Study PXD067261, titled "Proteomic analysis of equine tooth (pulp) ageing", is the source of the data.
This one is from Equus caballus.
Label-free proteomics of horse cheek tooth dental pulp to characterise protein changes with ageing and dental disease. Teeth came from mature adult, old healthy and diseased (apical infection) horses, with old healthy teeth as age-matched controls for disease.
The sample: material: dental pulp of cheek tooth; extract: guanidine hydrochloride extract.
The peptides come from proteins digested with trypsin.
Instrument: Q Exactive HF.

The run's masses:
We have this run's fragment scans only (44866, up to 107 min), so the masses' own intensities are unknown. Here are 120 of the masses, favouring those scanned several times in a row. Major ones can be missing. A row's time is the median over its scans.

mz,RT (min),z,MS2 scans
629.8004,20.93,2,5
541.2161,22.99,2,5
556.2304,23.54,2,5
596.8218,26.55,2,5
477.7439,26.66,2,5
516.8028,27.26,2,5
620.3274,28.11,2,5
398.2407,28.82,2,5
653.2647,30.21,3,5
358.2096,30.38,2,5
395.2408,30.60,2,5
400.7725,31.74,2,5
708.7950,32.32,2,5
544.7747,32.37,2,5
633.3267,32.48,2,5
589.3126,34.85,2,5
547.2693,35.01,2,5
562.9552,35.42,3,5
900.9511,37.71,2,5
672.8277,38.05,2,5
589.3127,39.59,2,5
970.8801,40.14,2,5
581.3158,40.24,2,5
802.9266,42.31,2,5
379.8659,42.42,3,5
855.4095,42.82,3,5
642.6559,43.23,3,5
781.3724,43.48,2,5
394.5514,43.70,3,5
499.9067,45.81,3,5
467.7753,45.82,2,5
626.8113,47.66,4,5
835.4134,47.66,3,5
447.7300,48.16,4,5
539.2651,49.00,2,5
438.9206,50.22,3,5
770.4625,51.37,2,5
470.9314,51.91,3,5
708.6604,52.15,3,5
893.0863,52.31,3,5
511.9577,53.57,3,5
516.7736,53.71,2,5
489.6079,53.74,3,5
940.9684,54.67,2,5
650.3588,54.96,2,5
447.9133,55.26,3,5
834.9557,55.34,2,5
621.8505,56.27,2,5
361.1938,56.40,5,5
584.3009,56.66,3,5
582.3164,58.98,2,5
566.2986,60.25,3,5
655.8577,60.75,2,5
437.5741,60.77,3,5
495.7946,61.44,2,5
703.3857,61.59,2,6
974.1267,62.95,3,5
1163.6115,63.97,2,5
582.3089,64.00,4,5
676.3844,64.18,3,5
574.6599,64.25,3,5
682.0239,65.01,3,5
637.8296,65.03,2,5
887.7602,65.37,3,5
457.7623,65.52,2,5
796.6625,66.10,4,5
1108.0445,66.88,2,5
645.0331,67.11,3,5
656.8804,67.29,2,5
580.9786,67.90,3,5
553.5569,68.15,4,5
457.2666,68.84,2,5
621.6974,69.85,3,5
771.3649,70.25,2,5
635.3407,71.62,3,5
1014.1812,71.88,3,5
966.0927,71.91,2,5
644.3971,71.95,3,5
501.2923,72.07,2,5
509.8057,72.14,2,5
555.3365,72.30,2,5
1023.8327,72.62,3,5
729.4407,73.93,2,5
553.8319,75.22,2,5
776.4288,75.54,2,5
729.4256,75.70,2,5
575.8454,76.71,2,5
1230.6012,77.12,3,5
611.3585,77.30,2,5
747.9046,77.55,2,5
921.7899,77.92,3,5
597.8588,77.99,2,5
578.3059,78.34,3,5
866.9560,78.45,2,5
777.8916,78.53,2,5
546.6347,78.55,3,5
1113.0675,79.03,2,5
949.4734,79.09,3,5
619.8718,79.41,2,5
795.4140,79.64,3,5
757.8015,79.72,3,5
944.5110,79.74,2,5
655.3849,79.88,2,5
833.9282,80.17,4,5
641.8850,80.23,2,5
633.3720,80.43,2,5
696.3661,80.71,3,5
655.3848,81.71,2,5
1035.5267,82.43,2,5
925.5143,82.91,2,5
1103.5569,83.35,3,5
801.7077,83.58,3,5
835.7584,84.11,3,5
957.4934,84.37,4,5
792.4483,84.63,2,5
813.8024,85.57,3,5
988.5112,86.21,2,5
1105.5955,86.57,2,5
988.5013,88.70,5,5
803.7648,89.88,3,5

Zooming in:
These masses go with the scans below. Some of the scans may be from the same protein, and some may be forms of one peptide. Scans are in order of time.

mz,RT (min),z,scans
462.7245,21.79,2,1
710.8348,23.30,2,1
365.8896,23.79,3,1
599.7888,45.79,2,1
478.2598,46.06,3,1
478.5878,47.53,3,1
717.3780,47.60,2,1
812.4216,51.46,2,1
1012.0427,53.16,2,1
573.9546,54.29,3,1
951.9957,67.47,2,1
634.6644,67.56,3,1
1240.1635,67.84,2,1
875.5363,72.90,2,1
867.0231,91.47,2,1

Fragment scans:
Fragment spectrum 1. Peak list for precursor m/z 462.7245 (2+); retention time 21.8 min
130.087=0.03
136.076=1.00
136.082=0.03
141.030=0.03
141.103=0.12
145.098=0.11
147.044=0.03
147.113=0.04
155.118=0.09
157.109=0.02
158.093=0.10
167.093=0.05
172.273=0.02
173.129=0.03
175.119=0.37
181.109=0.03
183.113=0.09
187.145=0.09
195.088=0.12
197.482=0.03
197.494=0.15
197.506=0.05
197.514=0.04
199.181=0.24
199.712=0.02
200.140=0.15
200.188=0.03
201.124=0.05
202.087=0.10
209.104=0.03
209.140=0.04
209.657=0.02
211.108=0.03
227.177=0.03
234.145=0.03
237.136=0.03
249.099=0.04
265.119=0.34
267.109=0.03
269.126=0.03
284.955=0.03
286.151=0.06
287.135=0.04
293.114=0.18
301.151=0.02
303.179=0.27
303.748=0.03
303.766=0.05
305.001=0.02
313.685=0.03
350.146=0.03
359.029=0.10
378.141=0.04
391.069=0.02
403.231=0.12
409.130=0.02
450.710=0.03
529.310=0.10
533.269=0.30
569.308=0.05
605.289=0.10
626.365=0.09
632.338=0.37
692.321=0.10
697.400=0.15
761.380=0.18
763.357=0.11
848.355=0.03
Ranking:
* YEVTEQR, 0.98
Protein: 60S ribosomal protein L6 (A0A9L0TLM5)
Fragment annotation:
136.076 Y immonium
632.338 y5
175.119 y1
265.119 a2
533.269 y4
303.179 y2
293.114 b2
761.380 y6
158.093 y1-17
183.113 VT-18 internal
286.151 y2-17
201.124 VT internal
173.129 VT-28 internal
157.109 y1-18

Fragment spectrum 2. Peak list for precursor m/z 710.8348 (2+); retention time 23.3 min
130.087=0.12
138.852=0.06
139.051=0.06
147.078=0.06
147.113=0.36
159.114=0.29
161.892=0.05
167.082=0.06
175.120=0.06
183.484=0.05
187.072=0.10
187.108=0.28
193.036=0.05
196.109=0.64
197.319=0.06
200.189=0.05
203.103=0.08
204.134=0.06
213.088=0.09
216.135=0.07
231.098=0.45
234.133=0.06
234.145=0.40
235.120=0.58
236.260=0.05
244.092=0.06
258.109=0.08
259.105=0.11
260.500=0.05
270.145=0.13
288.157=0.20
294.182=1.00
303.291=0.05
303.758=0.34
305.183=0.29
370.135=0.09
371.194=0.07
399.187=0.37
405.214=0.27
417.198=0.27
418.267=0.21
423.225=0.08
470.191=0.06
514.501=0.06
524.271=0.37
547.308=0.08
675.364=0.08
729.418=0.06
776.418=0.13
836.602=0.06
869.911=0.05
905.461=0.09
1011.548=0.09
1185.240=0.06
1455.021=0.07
Ranking:
* GSGGEQETQELASK, 0.99
Protein: Purine rich element binding protein B (PURB, A0A9L0SWZ6)
Fragment annotation:
234.145 y2
147.113 y1
305.183 y3
418.267 y4
288.157 y3-17
776.418 y7
130.087 y1-17
259.105 b4
905.461 y8
370.135 b5-18
675.364 y6
547.308 y5
216.135 y2-18
371.194 QEL internal
244.092 GGE internal

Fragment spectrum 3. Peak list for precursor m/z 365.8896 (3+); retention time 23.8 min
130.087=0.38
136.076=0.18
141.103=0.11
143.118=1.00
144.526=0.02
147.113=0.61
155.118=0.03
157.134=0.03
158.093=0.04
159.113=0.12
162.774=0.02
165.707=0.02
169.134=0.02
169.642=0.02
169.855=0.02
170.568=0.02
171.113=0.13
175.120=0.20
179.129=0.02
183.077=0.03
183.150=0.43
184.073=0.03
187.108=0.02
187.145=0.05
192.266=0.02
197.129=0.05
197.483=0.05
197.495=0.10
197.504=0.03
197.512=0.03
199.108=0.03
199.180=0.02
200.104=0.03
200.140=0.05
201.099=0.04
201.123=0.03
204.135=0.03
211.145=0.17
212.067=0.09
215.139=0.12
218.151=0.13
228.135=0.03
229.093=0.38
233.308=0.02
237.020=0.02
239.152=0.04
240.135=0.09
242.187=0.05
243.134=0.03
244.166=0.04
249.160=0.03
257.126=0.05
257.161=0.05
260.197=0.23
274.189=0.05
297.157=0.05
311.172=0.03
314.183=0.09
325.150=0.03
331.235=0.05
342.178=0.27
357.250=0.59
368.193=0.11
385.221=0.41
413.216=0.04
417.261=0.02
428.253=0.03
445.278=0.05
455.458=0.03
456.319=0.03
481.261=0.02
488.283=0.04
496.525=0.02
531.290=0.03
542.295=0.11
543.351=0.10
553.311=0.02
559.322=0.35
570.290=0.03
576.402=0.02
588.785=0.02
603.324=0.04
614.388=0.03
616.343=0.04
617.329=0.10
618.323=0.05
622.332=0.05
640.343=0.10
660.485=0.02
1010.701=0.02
Ranking:
* KQAGPASVPLK, 0.99
Protein: Protein disulfide-isomerase (PDIA3, A0A9L0SBW6)
Fragment annotation:
147.113 y1
357.250 y3
385.221 b4
130.087 y1-17
260.197 y2
368.193 b4-17
543.351 y5
640.343 b7
240.135 b2-17
297.157 AGPA internal
242.187 y2-18
257.126 QAG internal
257.161 b2
622.332 b7-18
239.152 b2-18
311.172 b3-17
614.388 y6
456.319 y4
179.129 y3^2+
553.311 b6

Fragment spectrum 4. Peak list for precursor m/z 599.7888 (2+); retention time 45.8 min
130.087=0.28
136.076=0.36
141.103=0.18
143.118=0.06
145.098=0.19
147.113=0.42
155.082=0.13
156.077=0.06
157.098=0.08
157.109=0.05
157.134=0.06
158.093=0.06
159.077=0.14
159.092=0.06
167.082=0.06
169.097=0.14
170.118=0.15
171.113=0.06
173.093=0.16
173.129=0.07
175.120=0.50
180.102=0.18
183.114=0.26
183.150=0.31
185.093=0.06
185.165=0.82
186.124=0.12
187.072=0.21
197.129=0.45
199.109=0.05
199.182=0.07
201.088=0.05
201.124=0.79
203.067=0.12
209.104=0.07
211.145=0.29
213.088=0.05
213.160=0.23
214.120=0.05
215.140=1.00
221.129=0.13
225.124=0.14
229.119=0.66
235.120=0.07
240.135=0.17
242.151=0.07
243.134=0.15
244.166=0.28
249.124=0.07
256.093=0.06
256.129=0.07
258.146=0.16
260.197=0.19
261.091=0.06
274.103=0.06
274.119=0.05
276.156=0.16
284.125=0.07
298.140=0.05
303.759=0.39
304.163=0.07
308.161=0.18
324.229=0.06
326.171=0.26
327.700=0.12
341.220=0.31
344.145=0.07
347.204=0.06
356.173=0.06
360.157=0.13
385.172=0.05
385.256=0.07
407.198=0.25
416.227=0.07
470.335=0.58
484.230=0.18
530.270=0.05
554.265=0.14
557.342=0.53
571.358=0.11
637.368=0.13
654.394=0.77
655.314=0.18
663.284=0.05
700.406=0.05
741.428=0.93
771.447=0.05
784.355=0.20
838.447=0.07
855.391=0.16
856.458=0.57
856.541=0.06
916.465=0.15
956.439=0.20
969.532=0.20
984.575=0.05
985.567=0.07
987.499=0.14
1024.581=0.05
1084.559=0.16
Ranking:
* EITAETFMEK, 0.99
Protein: Growth arrest specific 2 (GAS2, A0A3Q2H4D9)
Fragment annotation:
215.140 a2
147.113 y1
130.087 y1-17
326.171 b3-18
407.198 y3
784.355 y6
956.439 y8
655.314 y5
276.156 y2
258.146 y2-18
855.391 y7
243.134 b2
225.124 b2-18
554.265 y4
Probably mixed in: LDIDSPPITAR [z=2] - y1 175.120, b2 229.119, y3 347.204, y5 557.342, y6 654.394, y7 741.428, y8 856.458, y9 969.532, y10 1084.559

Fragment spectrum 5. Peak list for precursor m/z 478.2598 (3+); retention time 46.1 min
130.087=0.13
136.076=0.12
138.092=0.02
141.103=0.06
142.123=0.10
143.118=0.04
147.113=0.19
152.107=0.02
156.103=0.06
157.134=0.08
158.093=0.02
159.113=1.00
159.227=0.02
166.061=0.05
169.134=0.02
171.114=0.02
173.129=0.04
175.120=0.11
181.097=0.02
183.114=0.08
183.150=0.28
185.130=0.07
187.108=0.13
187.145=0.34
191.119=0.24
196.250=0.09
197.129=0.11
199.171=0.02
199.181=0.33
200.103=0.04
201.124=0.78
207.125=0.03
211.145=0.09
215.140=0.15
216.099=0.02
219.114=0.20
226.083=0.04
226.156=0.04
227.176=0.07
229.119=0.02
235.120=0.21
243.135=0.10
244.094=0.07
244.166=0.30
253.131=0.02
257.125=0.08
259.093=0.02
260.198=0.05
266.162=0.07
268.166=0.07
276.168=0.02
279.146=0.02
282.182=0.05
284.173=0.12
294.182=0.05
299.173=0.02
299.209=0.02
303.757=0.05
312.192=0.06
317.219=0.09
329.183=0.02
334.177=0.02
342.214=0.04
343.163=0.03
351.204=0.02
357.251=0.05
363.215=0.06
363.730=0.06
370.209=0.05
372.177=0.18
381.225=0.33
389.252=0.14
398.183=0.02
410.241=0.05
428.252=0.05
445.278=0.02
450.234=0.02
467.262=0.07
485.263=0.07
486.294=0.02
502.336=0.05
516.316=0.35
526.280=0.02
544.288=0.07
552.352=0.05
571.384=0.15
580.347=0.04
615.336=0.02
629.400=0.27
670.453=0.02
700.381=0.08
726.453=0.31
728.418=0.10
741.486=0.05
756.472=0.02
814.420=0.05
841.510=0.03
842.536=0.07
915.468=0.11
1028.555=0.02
Ranking:
* SVFALTNGVYPHK, 0.99
Protein: 60S ribosomal protein L6 (A0A9L0TLM5)
Fragment annotation:
159.113 a2
381.225 y3
191.119 y3^2+
147.113 y1
187.108 b2
130.087 y1-17
284.173 y2
136.076 Y immonium
915.468 y8
700.381 y6
266.162 y2-18
544.288 y4
363.215 y3-18
814.420 y7
1028.555 y9
398.183 YPH internal
329.183 LTN internal
526.280 y4-18
334.177 b3
Probably mixed in: DLPLAQGIK [z=2] - b2 229.119, y2 260.198, y3 317.219, y4 445.278, y5 516.316, y6 629.400, y7 726.453

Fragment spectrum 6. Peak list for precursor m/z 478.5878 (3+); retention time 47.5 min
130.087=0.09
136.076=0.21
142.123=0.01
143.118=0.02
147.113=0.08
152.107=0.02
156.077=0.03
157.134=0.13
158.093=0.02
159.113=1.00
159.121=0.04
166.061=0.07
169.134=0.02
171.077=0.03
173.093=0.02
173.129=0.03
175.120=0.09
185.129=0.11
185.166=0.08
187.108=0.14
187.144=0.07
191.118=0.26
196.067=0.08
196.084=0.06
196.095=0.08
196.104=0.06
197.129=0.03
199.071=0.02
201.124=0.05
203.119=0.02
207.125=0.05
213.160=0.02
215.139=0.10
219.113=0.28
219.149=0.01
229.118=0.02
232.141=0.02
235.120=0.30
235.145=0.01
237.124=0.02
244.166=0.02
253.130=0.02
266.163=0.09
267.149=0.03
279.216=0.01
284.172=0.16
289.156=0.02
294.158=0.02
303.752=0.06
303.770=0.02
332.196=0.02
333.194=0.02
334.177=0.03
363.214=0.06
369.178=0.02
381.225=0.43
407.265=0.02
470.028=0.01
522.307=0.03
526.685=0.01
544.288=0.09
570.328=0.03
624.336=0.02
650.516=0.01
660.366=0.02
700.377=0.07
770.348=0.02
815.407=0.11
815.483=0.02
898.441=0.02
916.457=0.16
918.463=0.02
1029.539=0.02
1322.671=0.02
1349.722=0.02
Against scan 5, this peptide measures about 0.98 Da heavier. The peaks in common include that scan's b2, b3, y1, y2, y3, y3^2+, y4 and y6. Moved by the same mass: that scan's y7 to 815.407, y8 to 916.457, y9 to 1029.539.
Ranking:
* SVFALTN[Deamidated]GVYPHK, 0.99
Protein: 60S ribosomal protein L6 (A0A9L0TLM5)
Fragment annotation:
159.113 a2
381.225 y3
235.120 PH internal
219.113 FA internal
191.118 y3^2+
136.076 Y immonium
284.172 y2
916.457 y8
187.108 b2
157.134 AL-28 internal
815.407 y7
185.129 AL internal
215.139 LT internal
266.163 y2-18
130.087 y1-17
544.288 y4
147.113 y1
187.144 LT-28 internal
700.377 y6
363.214 y3-18
207.125 PH-28 internal
197.129 LT-18 internal
267.149 y2-17
334.177 b3
898.441 y8-18
332.196 FAL internal
1029.539 y9

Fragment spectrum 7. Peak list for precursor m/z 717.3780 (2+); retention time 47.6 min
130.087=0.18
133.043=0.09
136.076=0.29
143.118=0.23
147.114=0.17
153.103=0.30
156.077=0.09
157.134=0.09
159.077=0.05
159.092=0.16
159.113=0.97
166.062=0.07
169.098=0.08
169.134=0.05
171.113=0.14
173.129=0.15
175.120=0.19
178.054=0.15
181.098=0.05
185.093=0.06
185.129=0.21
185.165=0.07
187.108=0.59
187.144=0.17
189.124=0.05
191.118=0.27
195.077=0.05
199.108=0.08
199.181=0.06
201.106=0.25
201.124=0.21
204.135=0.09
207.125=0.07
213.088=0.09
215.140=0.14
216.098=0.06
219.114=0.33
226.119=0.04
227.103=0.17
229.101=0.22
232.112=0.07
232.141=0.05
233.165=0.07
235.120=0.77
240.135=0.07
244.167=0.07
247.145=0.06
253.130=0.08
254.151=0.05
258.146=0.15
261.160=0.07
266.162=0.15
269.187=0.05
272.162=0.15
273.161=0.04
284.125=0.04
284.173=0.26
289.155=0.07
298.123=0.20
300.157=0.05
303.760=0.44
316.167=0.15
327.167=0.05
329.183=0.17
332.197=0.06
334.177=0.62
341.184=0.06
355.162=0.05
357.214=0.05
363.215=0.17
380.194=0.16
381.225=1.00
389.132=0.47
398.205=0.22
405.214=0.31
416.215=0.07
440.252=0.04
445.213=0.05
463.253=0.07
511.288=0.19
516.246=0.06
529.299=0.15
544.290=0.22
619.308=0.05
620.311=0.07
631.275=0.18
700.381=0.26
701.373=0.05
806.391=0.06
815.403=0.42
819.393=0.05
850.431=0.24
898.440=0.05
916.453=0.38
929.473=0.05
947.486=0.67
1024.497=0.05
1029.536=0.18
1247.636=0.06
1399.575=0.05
Same neutral mass as scan 6, in a different charge state and at about the same time. The peaks in common include scan 6's y1, y2, y3, y4, y6, y7, y8 and y9.
Ranking:
* SVFALTN[Deamidated]GVYPHK, 0.99
Protein: 60S ribosomal protein L6 (A0A9L0TLM5)
Fragment annotation:
381.225 y3
159.113 a2
334.177 b3
187.108 b2
815.403 y7
916.453 y8
405.214 b4
136.076 Y immonium
700.381 y6
284.173 y2
544.290 y4
130.087 y1-17
1029.536 y9
363.215 y3-18
147.114 y1
316.167 b3-18
266.162 y2-18
169.098 b2-18
1247.636 y11
332.197 FAL internal
898.440 y8-18

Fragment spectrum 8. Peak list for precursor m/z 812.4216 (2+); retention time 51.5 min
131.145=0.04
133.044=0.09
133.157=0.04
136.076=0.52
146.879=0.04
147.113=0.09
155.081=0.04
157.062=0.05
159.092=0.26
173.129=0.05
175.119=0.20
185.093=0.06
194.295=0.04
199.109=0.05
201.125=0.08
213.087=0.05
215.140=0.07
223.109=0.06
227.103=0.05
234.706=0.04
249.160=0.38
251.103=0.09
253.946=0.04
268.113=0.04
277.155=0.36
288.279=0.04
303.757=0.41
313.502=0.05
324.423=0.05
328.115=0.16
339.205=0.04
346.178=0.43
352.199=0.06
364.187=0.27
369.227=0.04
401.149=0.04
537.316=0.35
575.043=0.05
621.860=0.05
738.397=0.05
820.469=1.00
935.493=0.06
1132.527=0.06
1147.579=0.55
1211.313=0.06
Ranking:
* IYSLPDDPSVPAPPR, 0.90
Protein: Myoferlin (MYOF, F7A3J0)
Fragment annotation:
820.469 y8
1147.579 y11
136.076 Y immonium
346.178 b3-18
249.160 a2
277.155 b2
537.316 y5
364.187 b3
175.119 y1
328.115 PDD internal
251.103 YS internal
201.125 SL internal
223.109 YS-28 internal
185.093 PS internal
935.493 y9
352.199 y3-17
213.087 PD internal
173.129 SL-28 internal
369.227 y3

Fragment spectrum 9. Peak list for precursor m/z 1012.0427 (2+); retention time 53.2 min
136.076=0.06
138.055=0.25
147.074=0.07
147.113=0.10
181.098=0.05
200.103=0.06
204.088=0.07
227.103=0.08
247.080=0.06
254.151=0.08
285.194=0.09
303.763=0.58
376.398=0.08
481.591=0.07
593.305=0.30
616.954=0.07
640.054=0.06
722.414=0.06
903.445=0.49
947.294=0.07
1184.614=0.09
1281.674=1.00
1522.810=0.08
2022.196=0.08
Ranking:
* AGALSTGALPPLAPEGESVASK, 0.90
Protein: Latent-transforming growth factor beta-binding protein 3 (LTBP3, A0A3Q2H138)
Fragment annotation:
1281.674 y13
903.445 y9
147.113 y1
1184.614 y12
227.103 PE internal
1522.810 y16
200.103 b3

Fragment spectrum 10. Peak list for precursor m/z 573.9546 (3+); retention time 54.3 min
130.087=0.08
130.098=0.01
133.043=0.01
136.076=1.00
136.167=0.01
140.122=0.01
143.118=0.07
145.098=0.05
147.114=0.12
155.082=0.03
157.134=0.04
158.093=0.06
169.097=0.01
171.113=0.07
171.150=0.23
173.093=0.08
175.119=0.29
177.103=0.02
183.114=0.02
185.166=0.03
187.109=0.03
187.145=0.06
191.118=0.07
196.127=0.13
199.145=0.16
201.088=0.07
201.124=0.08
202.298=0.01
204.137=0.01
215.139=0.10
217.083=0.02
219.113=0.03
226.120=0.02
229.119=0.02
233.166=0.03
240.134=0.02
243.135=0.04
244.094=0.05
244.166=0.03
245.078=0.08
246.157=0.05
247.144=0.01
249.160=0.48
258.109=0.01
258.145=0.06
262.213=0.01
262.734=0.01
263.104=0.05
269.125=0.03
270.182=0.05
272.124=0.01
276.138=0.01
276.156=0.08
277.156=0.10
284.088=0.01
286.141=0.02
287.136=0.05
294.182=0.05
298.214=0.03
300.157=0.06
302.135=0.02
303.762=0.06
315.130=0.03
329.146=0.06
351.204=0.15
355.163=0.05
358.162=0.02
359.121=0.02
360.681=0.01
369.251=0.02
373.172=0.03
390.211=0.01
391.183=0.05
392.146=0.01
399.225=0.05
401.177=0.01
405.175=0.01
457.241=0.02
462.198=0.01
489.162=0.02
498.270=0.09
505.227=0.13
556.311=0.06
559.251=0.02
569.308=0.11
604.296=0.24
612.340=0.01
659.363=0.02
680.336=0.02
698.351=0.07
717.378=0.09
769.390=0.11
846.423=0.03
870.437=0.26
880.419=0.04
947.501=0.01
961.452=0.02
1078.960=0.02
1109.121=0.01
Ranking:
* VVVAENFDEIVNDEK, 0.99
Protein: Protein disulfide-isomerase (PDIA3, A0A9L0SBW6)
Fragment annotation:
604.296 y5
171.150 a2
199.145 b2
505.227 y4
147.114 y1
717.378 y6
276.156 y2
130.087 y1-17
258.145 y2-18
300.157 VAE internal
329.146 VND internal
270.182 VVA internal
399.225 VVAE internal
391.183 y3
373.172 y3-18
846.423 y7
298.214 b3
315.130 AEN internal
961.452 y8
358.162 DEI internal
369.251 b4
359.121 NDE internal
612.340 b6
462.198 AENF internal
392.146 FDE internal

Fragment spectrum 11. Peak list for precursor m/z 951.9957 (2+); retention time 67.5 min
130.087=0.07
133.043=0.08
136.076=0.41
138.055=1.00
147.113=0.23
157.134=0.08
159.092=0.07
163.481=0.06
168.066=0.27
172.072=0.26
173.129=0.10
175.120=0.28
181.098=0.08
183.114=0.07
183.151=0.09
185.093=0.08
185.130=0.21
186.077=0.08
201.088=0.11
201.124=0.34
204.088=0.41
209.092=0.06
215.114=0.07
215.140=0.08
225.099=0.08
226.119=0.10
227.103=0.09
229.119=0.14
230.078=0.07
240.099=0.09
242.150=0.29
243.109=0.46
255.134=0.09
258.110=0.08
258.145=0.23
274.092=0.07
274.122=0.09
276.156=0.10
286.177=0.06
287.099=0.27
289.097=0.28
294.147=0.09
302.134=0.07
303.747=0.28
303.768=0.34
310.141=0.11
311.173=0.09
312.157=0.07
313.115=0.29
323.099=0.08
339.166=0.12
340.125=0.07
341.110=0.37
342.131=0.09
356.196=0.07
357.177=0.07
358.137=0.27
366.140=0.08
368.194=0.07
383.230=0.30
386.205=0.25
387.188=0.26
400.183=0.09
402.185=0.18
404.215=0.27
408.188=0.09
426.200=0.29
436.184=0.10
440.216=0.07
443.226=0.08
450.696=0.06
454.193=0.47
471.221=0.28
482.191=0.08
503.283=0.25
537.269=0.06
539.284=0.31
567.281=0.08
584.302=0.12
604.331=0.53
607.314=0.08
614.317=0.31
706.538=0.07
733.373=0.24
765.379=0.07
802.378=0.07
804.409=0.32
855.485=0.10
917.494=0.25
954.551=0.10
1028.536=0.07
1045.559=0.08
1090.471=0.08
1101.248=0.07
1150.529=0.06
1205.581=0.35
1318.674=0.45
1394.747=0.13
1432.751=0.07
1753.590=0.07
Ranking:
* LDNGALLC[Carbamidomethyl]QLAETVQEK picked at isotope +1, 0.99
Protein: Growth arrest specific 2 (GAS2, A0A3Q2H4D9)
Fragment annotation:
604.331 y5
454.193 b5-17
243.109 NGA internal
1318.674 y11
1205.581 y10
201.124 a2
804.409 y7
242.150 GAL internal
471.221 b5
404.215 y3
287.099 DNG internal
358.137 DNGA internal
387.188 y3-17
503.283 y4
386.205 y3-18
917.494 y8
733.373 y6
258.145 y2-18
147.113 y1
229.119 b2
584.302 b6
339.166 VQE-18 internal
276.156 y2
400.183 b4
1045.559 y9
443.226 a5
567.281 b6-17
133.043 C(cam) immonium
1028.536 y9-17
302.134 AET internal
356.196 NGAL internal
130.087 y1-17
357.177 VQE internal

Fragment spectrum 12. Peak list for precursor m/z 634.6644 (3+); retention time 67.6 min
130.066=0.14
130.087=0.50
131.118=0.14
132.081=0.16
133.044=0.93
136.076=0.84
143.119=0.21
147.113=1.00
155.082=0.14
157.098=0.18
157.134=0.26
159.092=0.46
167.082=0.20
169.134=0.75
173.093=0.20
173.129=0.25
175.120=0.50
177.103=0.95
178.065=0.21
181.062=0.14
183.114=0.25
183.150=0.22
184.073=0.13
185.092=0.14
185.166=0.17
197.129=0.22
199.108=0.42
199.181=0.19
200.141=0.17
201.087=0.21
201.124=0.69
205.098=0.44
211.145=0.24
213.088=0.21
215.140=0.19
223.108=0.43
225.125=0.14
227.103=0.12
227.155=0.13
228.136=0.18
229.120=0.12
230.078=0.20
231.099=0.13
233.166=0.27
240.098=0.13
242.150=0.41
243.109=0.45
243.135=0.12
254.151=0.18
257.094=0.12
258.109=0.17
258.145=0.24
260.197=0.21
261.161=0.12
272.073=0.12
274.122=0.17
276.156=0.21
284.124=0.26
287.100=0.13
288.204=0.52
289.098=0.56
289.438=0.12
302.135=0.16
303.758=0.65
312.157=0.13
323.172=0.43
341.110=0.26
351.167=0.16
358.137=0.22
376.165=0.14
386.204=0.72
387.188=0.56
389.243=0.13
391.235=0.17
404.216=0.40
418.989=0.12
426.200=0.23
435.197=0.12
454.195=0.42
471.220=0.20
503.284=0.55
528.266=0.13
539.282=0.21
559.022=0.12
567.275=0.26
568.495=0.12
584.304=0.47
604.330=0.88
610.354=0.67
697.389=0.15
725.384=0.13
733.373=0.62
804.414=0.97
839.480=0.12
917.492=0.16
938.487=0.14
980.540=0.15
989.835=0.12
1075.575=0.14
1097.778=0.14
Ranking:
* LDNGALLC[Carbamidomethyl]QLAETVQEK, 0.99
Protein: Growth arrest specific 2 (GAS2, A0A3Q2H4D9)
Fragment annotation:
147.113 y1
804.414 y7
133.044 C(cam) immonium
604.330 y5
386.204 y3-18
201.124 a2
733.373 y6
387.188 y3-17
503.284 y4
130.087 y1-17
584.304 b6
243.109 NGA internal
454.195 b5-17
242.150 GAL internal
404.216 y3
567.275 b6-17
284.124 AET-18 internal
258.145 y2-18
358.137 DNGA internal
276.156 y2
471.220 b5
302.135 AET internal
917.492 y8
697.389 b7
130.066 y2-17^2+
287.100 DNG internal
229.120 b2

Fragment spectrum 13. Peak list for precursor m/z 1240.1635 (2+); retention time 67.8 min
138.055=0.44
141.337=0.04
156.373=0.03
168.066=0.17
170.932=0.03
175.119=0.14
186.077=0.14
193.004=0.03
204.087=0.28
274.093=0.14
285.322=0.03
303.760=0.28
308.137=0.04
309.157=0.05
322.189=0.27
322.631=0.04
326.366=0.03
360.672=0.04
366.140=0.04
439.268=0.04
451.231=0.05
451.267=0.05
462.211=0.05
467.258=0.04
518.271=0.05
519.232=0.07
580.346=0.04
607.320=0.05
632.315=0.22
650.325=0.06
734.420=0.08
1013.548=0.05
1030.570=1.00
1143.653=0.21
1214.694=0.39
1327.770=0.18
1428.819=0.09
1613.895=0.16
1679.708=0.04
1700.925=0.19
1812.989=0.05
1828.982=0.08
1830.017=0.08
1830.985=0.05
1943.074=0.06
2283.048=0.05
Ranking:
* GGGPGPGGLQSGQTIALPAQGLIEFR picked at isotope +1, 0.90
Protein: Purine rich element binding protein B (PURB, A0A9L0SWZ6)
Fragment annotation:
1030.570 y9
1214.694 y11
322.189 y2
632.315 b9-18
1143.653 y10
1700.925 y16
1327.770 y12
1613.895 y15
175.119 y1
1428.819 y13
1828.982 y17
734.420 y6
519.232 b8-18
650.325 b9
1013.548 y9-17
462.211 b7-18
451.231 y3
309.157 GPGP internal
467.258 PAQGL internal
580.346 PAQGLI internal
308.137 b5-18

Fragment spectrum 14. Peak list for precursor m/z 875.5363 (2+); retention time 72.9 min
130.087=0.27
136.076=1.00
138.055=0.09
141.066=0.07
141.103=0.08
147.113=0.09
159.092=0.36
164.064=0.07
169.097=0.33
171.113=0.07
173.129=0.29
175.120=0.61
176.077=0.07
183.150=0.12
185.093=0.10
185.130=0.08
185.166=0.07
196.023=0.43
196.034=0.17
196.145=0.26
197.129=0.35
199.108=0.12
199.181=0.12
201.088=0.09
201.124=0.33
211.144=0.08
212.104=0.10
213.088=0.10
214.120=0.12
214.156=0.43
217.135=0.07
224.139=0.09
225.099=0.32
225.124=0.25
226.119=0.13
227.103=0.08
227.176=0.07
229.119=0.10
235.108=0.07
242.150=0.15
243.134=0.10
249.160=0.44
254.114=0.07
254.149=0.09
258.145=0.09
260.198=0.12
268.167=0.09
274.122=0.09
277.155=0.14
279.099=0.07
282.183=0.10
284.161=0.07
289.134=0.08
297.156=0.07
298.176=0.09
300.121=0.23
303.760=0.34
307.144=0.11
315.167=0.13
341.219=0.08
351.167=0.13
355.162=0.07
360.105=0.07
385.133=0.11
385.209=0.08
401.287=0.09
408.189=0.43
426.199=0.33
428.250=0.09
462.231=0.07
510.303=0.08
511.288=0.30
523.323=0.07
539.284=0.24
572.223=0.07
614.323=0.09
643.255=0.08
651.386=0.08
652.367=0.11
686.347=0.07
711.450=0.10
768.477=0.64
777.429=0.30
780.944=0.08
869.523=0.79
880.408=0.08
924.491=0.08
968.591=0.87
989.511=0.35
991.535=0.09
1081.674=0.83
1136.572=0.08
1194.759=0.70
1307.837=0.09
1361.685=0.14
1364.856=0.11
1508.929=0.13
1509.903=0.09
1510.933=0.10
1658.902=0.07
Ranking:
* QLGSGLLLVTGPLVLNR, 0.99
Protein: 60S ribosomal protein L6 (A0A9L0TLM5)
Fragment annotation:
968.591 y9
1081.674 y10
869.523 y8
1194.759 y11
768.477 y7
175.120 y1
214.156 a2
426.199 b5-17
225.124 b2-17
539.284 b6-17
242.150 b2
1508.929 y15
315.167 LGSG internal
1364.856 y13
652.367 b7-17
711.450 y6
224.139 b2-18
268.167 GPL internal
1307.837 y12
258.145 LGS internal
651.386 b7-18

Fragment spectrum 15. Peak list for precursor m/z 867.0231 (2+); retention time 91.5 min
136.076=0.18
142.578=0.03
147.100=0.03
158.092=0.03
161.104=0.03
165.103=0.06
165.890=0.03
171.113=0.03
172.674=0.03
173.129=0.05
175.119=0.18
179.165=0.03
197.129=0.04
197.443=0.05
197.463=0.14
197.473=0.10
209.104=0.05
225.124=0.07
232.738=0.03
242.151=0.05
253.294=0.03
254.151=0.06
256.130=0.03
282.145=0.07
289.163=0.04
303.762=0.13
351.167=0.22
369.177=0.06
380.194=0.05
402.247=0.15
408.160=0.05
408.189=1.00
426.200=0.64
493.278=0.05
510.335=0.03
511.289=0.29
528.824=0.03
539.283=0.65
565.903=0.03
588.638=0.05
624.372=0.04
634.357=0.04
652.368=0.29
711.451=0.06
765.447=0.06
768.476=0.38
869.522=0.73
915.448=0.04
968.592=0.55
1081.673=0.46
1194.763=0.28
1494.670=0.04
Against scan 14, this peptide measures about 17.03 Da lighter. The peaks in common include scan 14's y1, y6, y7, y8, y9, y10 and y11. Moved by the same mass: scan 14's b2 to 225.124.
Ranking:
* [Gln->pyro-Glu]-QLGSGLLLVTGPLVLNR, 0.99
Protein: 60S ribosomal protein L6 (A0A9L0TLM5)
Fragment annotation:
408.189 b5-18
869.522 y8
539.283 b6
426.200 b5
968.592 y9
1081.673 y10
768.476 y7
652.368 b7
511.289 a6
1194.763 y11
351.167 b4-18
175.119 y1
402.247 y3
282.145 b3
225.124 b2
711.451 y6
369.177 b4
254.151 a3
765.447 b8
634.357 b7-18
289.163 y2
197.129 a2
624.372 a7
158.092 y1-17
171.113 LG internal
256.130 TGP internal

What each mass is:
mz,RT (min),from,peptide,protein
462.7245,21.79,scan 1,YEVTEQR,60S ribosomal protein L6 (A0A9L0TLM5)
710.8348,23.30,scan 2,GSGGEQETQELASK,PURB
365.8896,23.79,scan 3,KQAGPASVPLK,PDIA3
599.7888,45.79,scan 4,EITAETFMEK,GAS2
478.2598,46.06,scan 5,SVFALTNGVYPHK,60S ribosomal protein L6 (A0A9L0TLM5)
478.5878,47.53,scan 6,SVFALTN[Deamidated]GVYPHK,60S ribosomal protein L6 (A0A9L0TLM5)
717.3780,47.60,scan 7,SVFALTN[Deamidated]GVYPHK,60S ribosomal protein L6 (A0A9L0TLM5)
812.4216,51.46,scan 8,IYSLPDDPSVPAPPR,MYOF
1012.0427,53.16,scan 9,AGALSTGALPPLAPEGESVASK,LTBP3
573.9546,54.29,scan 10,VVVAENFDEIVNDEK,PDIA3
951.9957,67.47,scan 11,LDNGALLC[Carbamidomethyl]QLAETVQEK picked at isotope +1,GAS2
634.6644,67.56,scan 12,LDNGALLC[Carbamidomethyl]QLAETVQEK,GAS2
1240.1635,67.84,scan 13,GGGPGPGGLQSGQTIALPAQGLIEFR picked at isotope +1,PURB
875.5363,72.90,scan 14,QLGSGLLLVTGPLVLNR,60S ribosomal protein L6 (A0A9L0TLM5)
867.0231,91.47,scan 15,[Gln->pyro-Glu]-QLGSGLLLVTGPLVLNR,60S ribosomal protein L6 (A0A9L0TLM5)

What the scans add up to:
- Scans 1, 5, 6, 7, 14 and 15: 3 peptides of 60S ribosomal protein L6 (A0A9L0TLM5). These scans cover residues 198-214, 271-277 and 304-316 of its 319 residues.
- Scans 2 and 13: 2 peptides of Purine rich element binding protein B (PURB, A0A9L0SWZ6). These scans cover residues 112-125 and 243-268 of its 427 residues.
- Scans 3 and 10: 2 peptides of Protein disulfide-isomerase (PDIA3, A0A9L0SBW6). These scans cover residues 130-140 and 387-401 of its 512 residues.
- Scans 4, 11 and 12: 2 peptides of Growth arrest specific 2 (GAS2, A0A3Q2H4D9). These scans cover residues 51-77 of its 313 residues.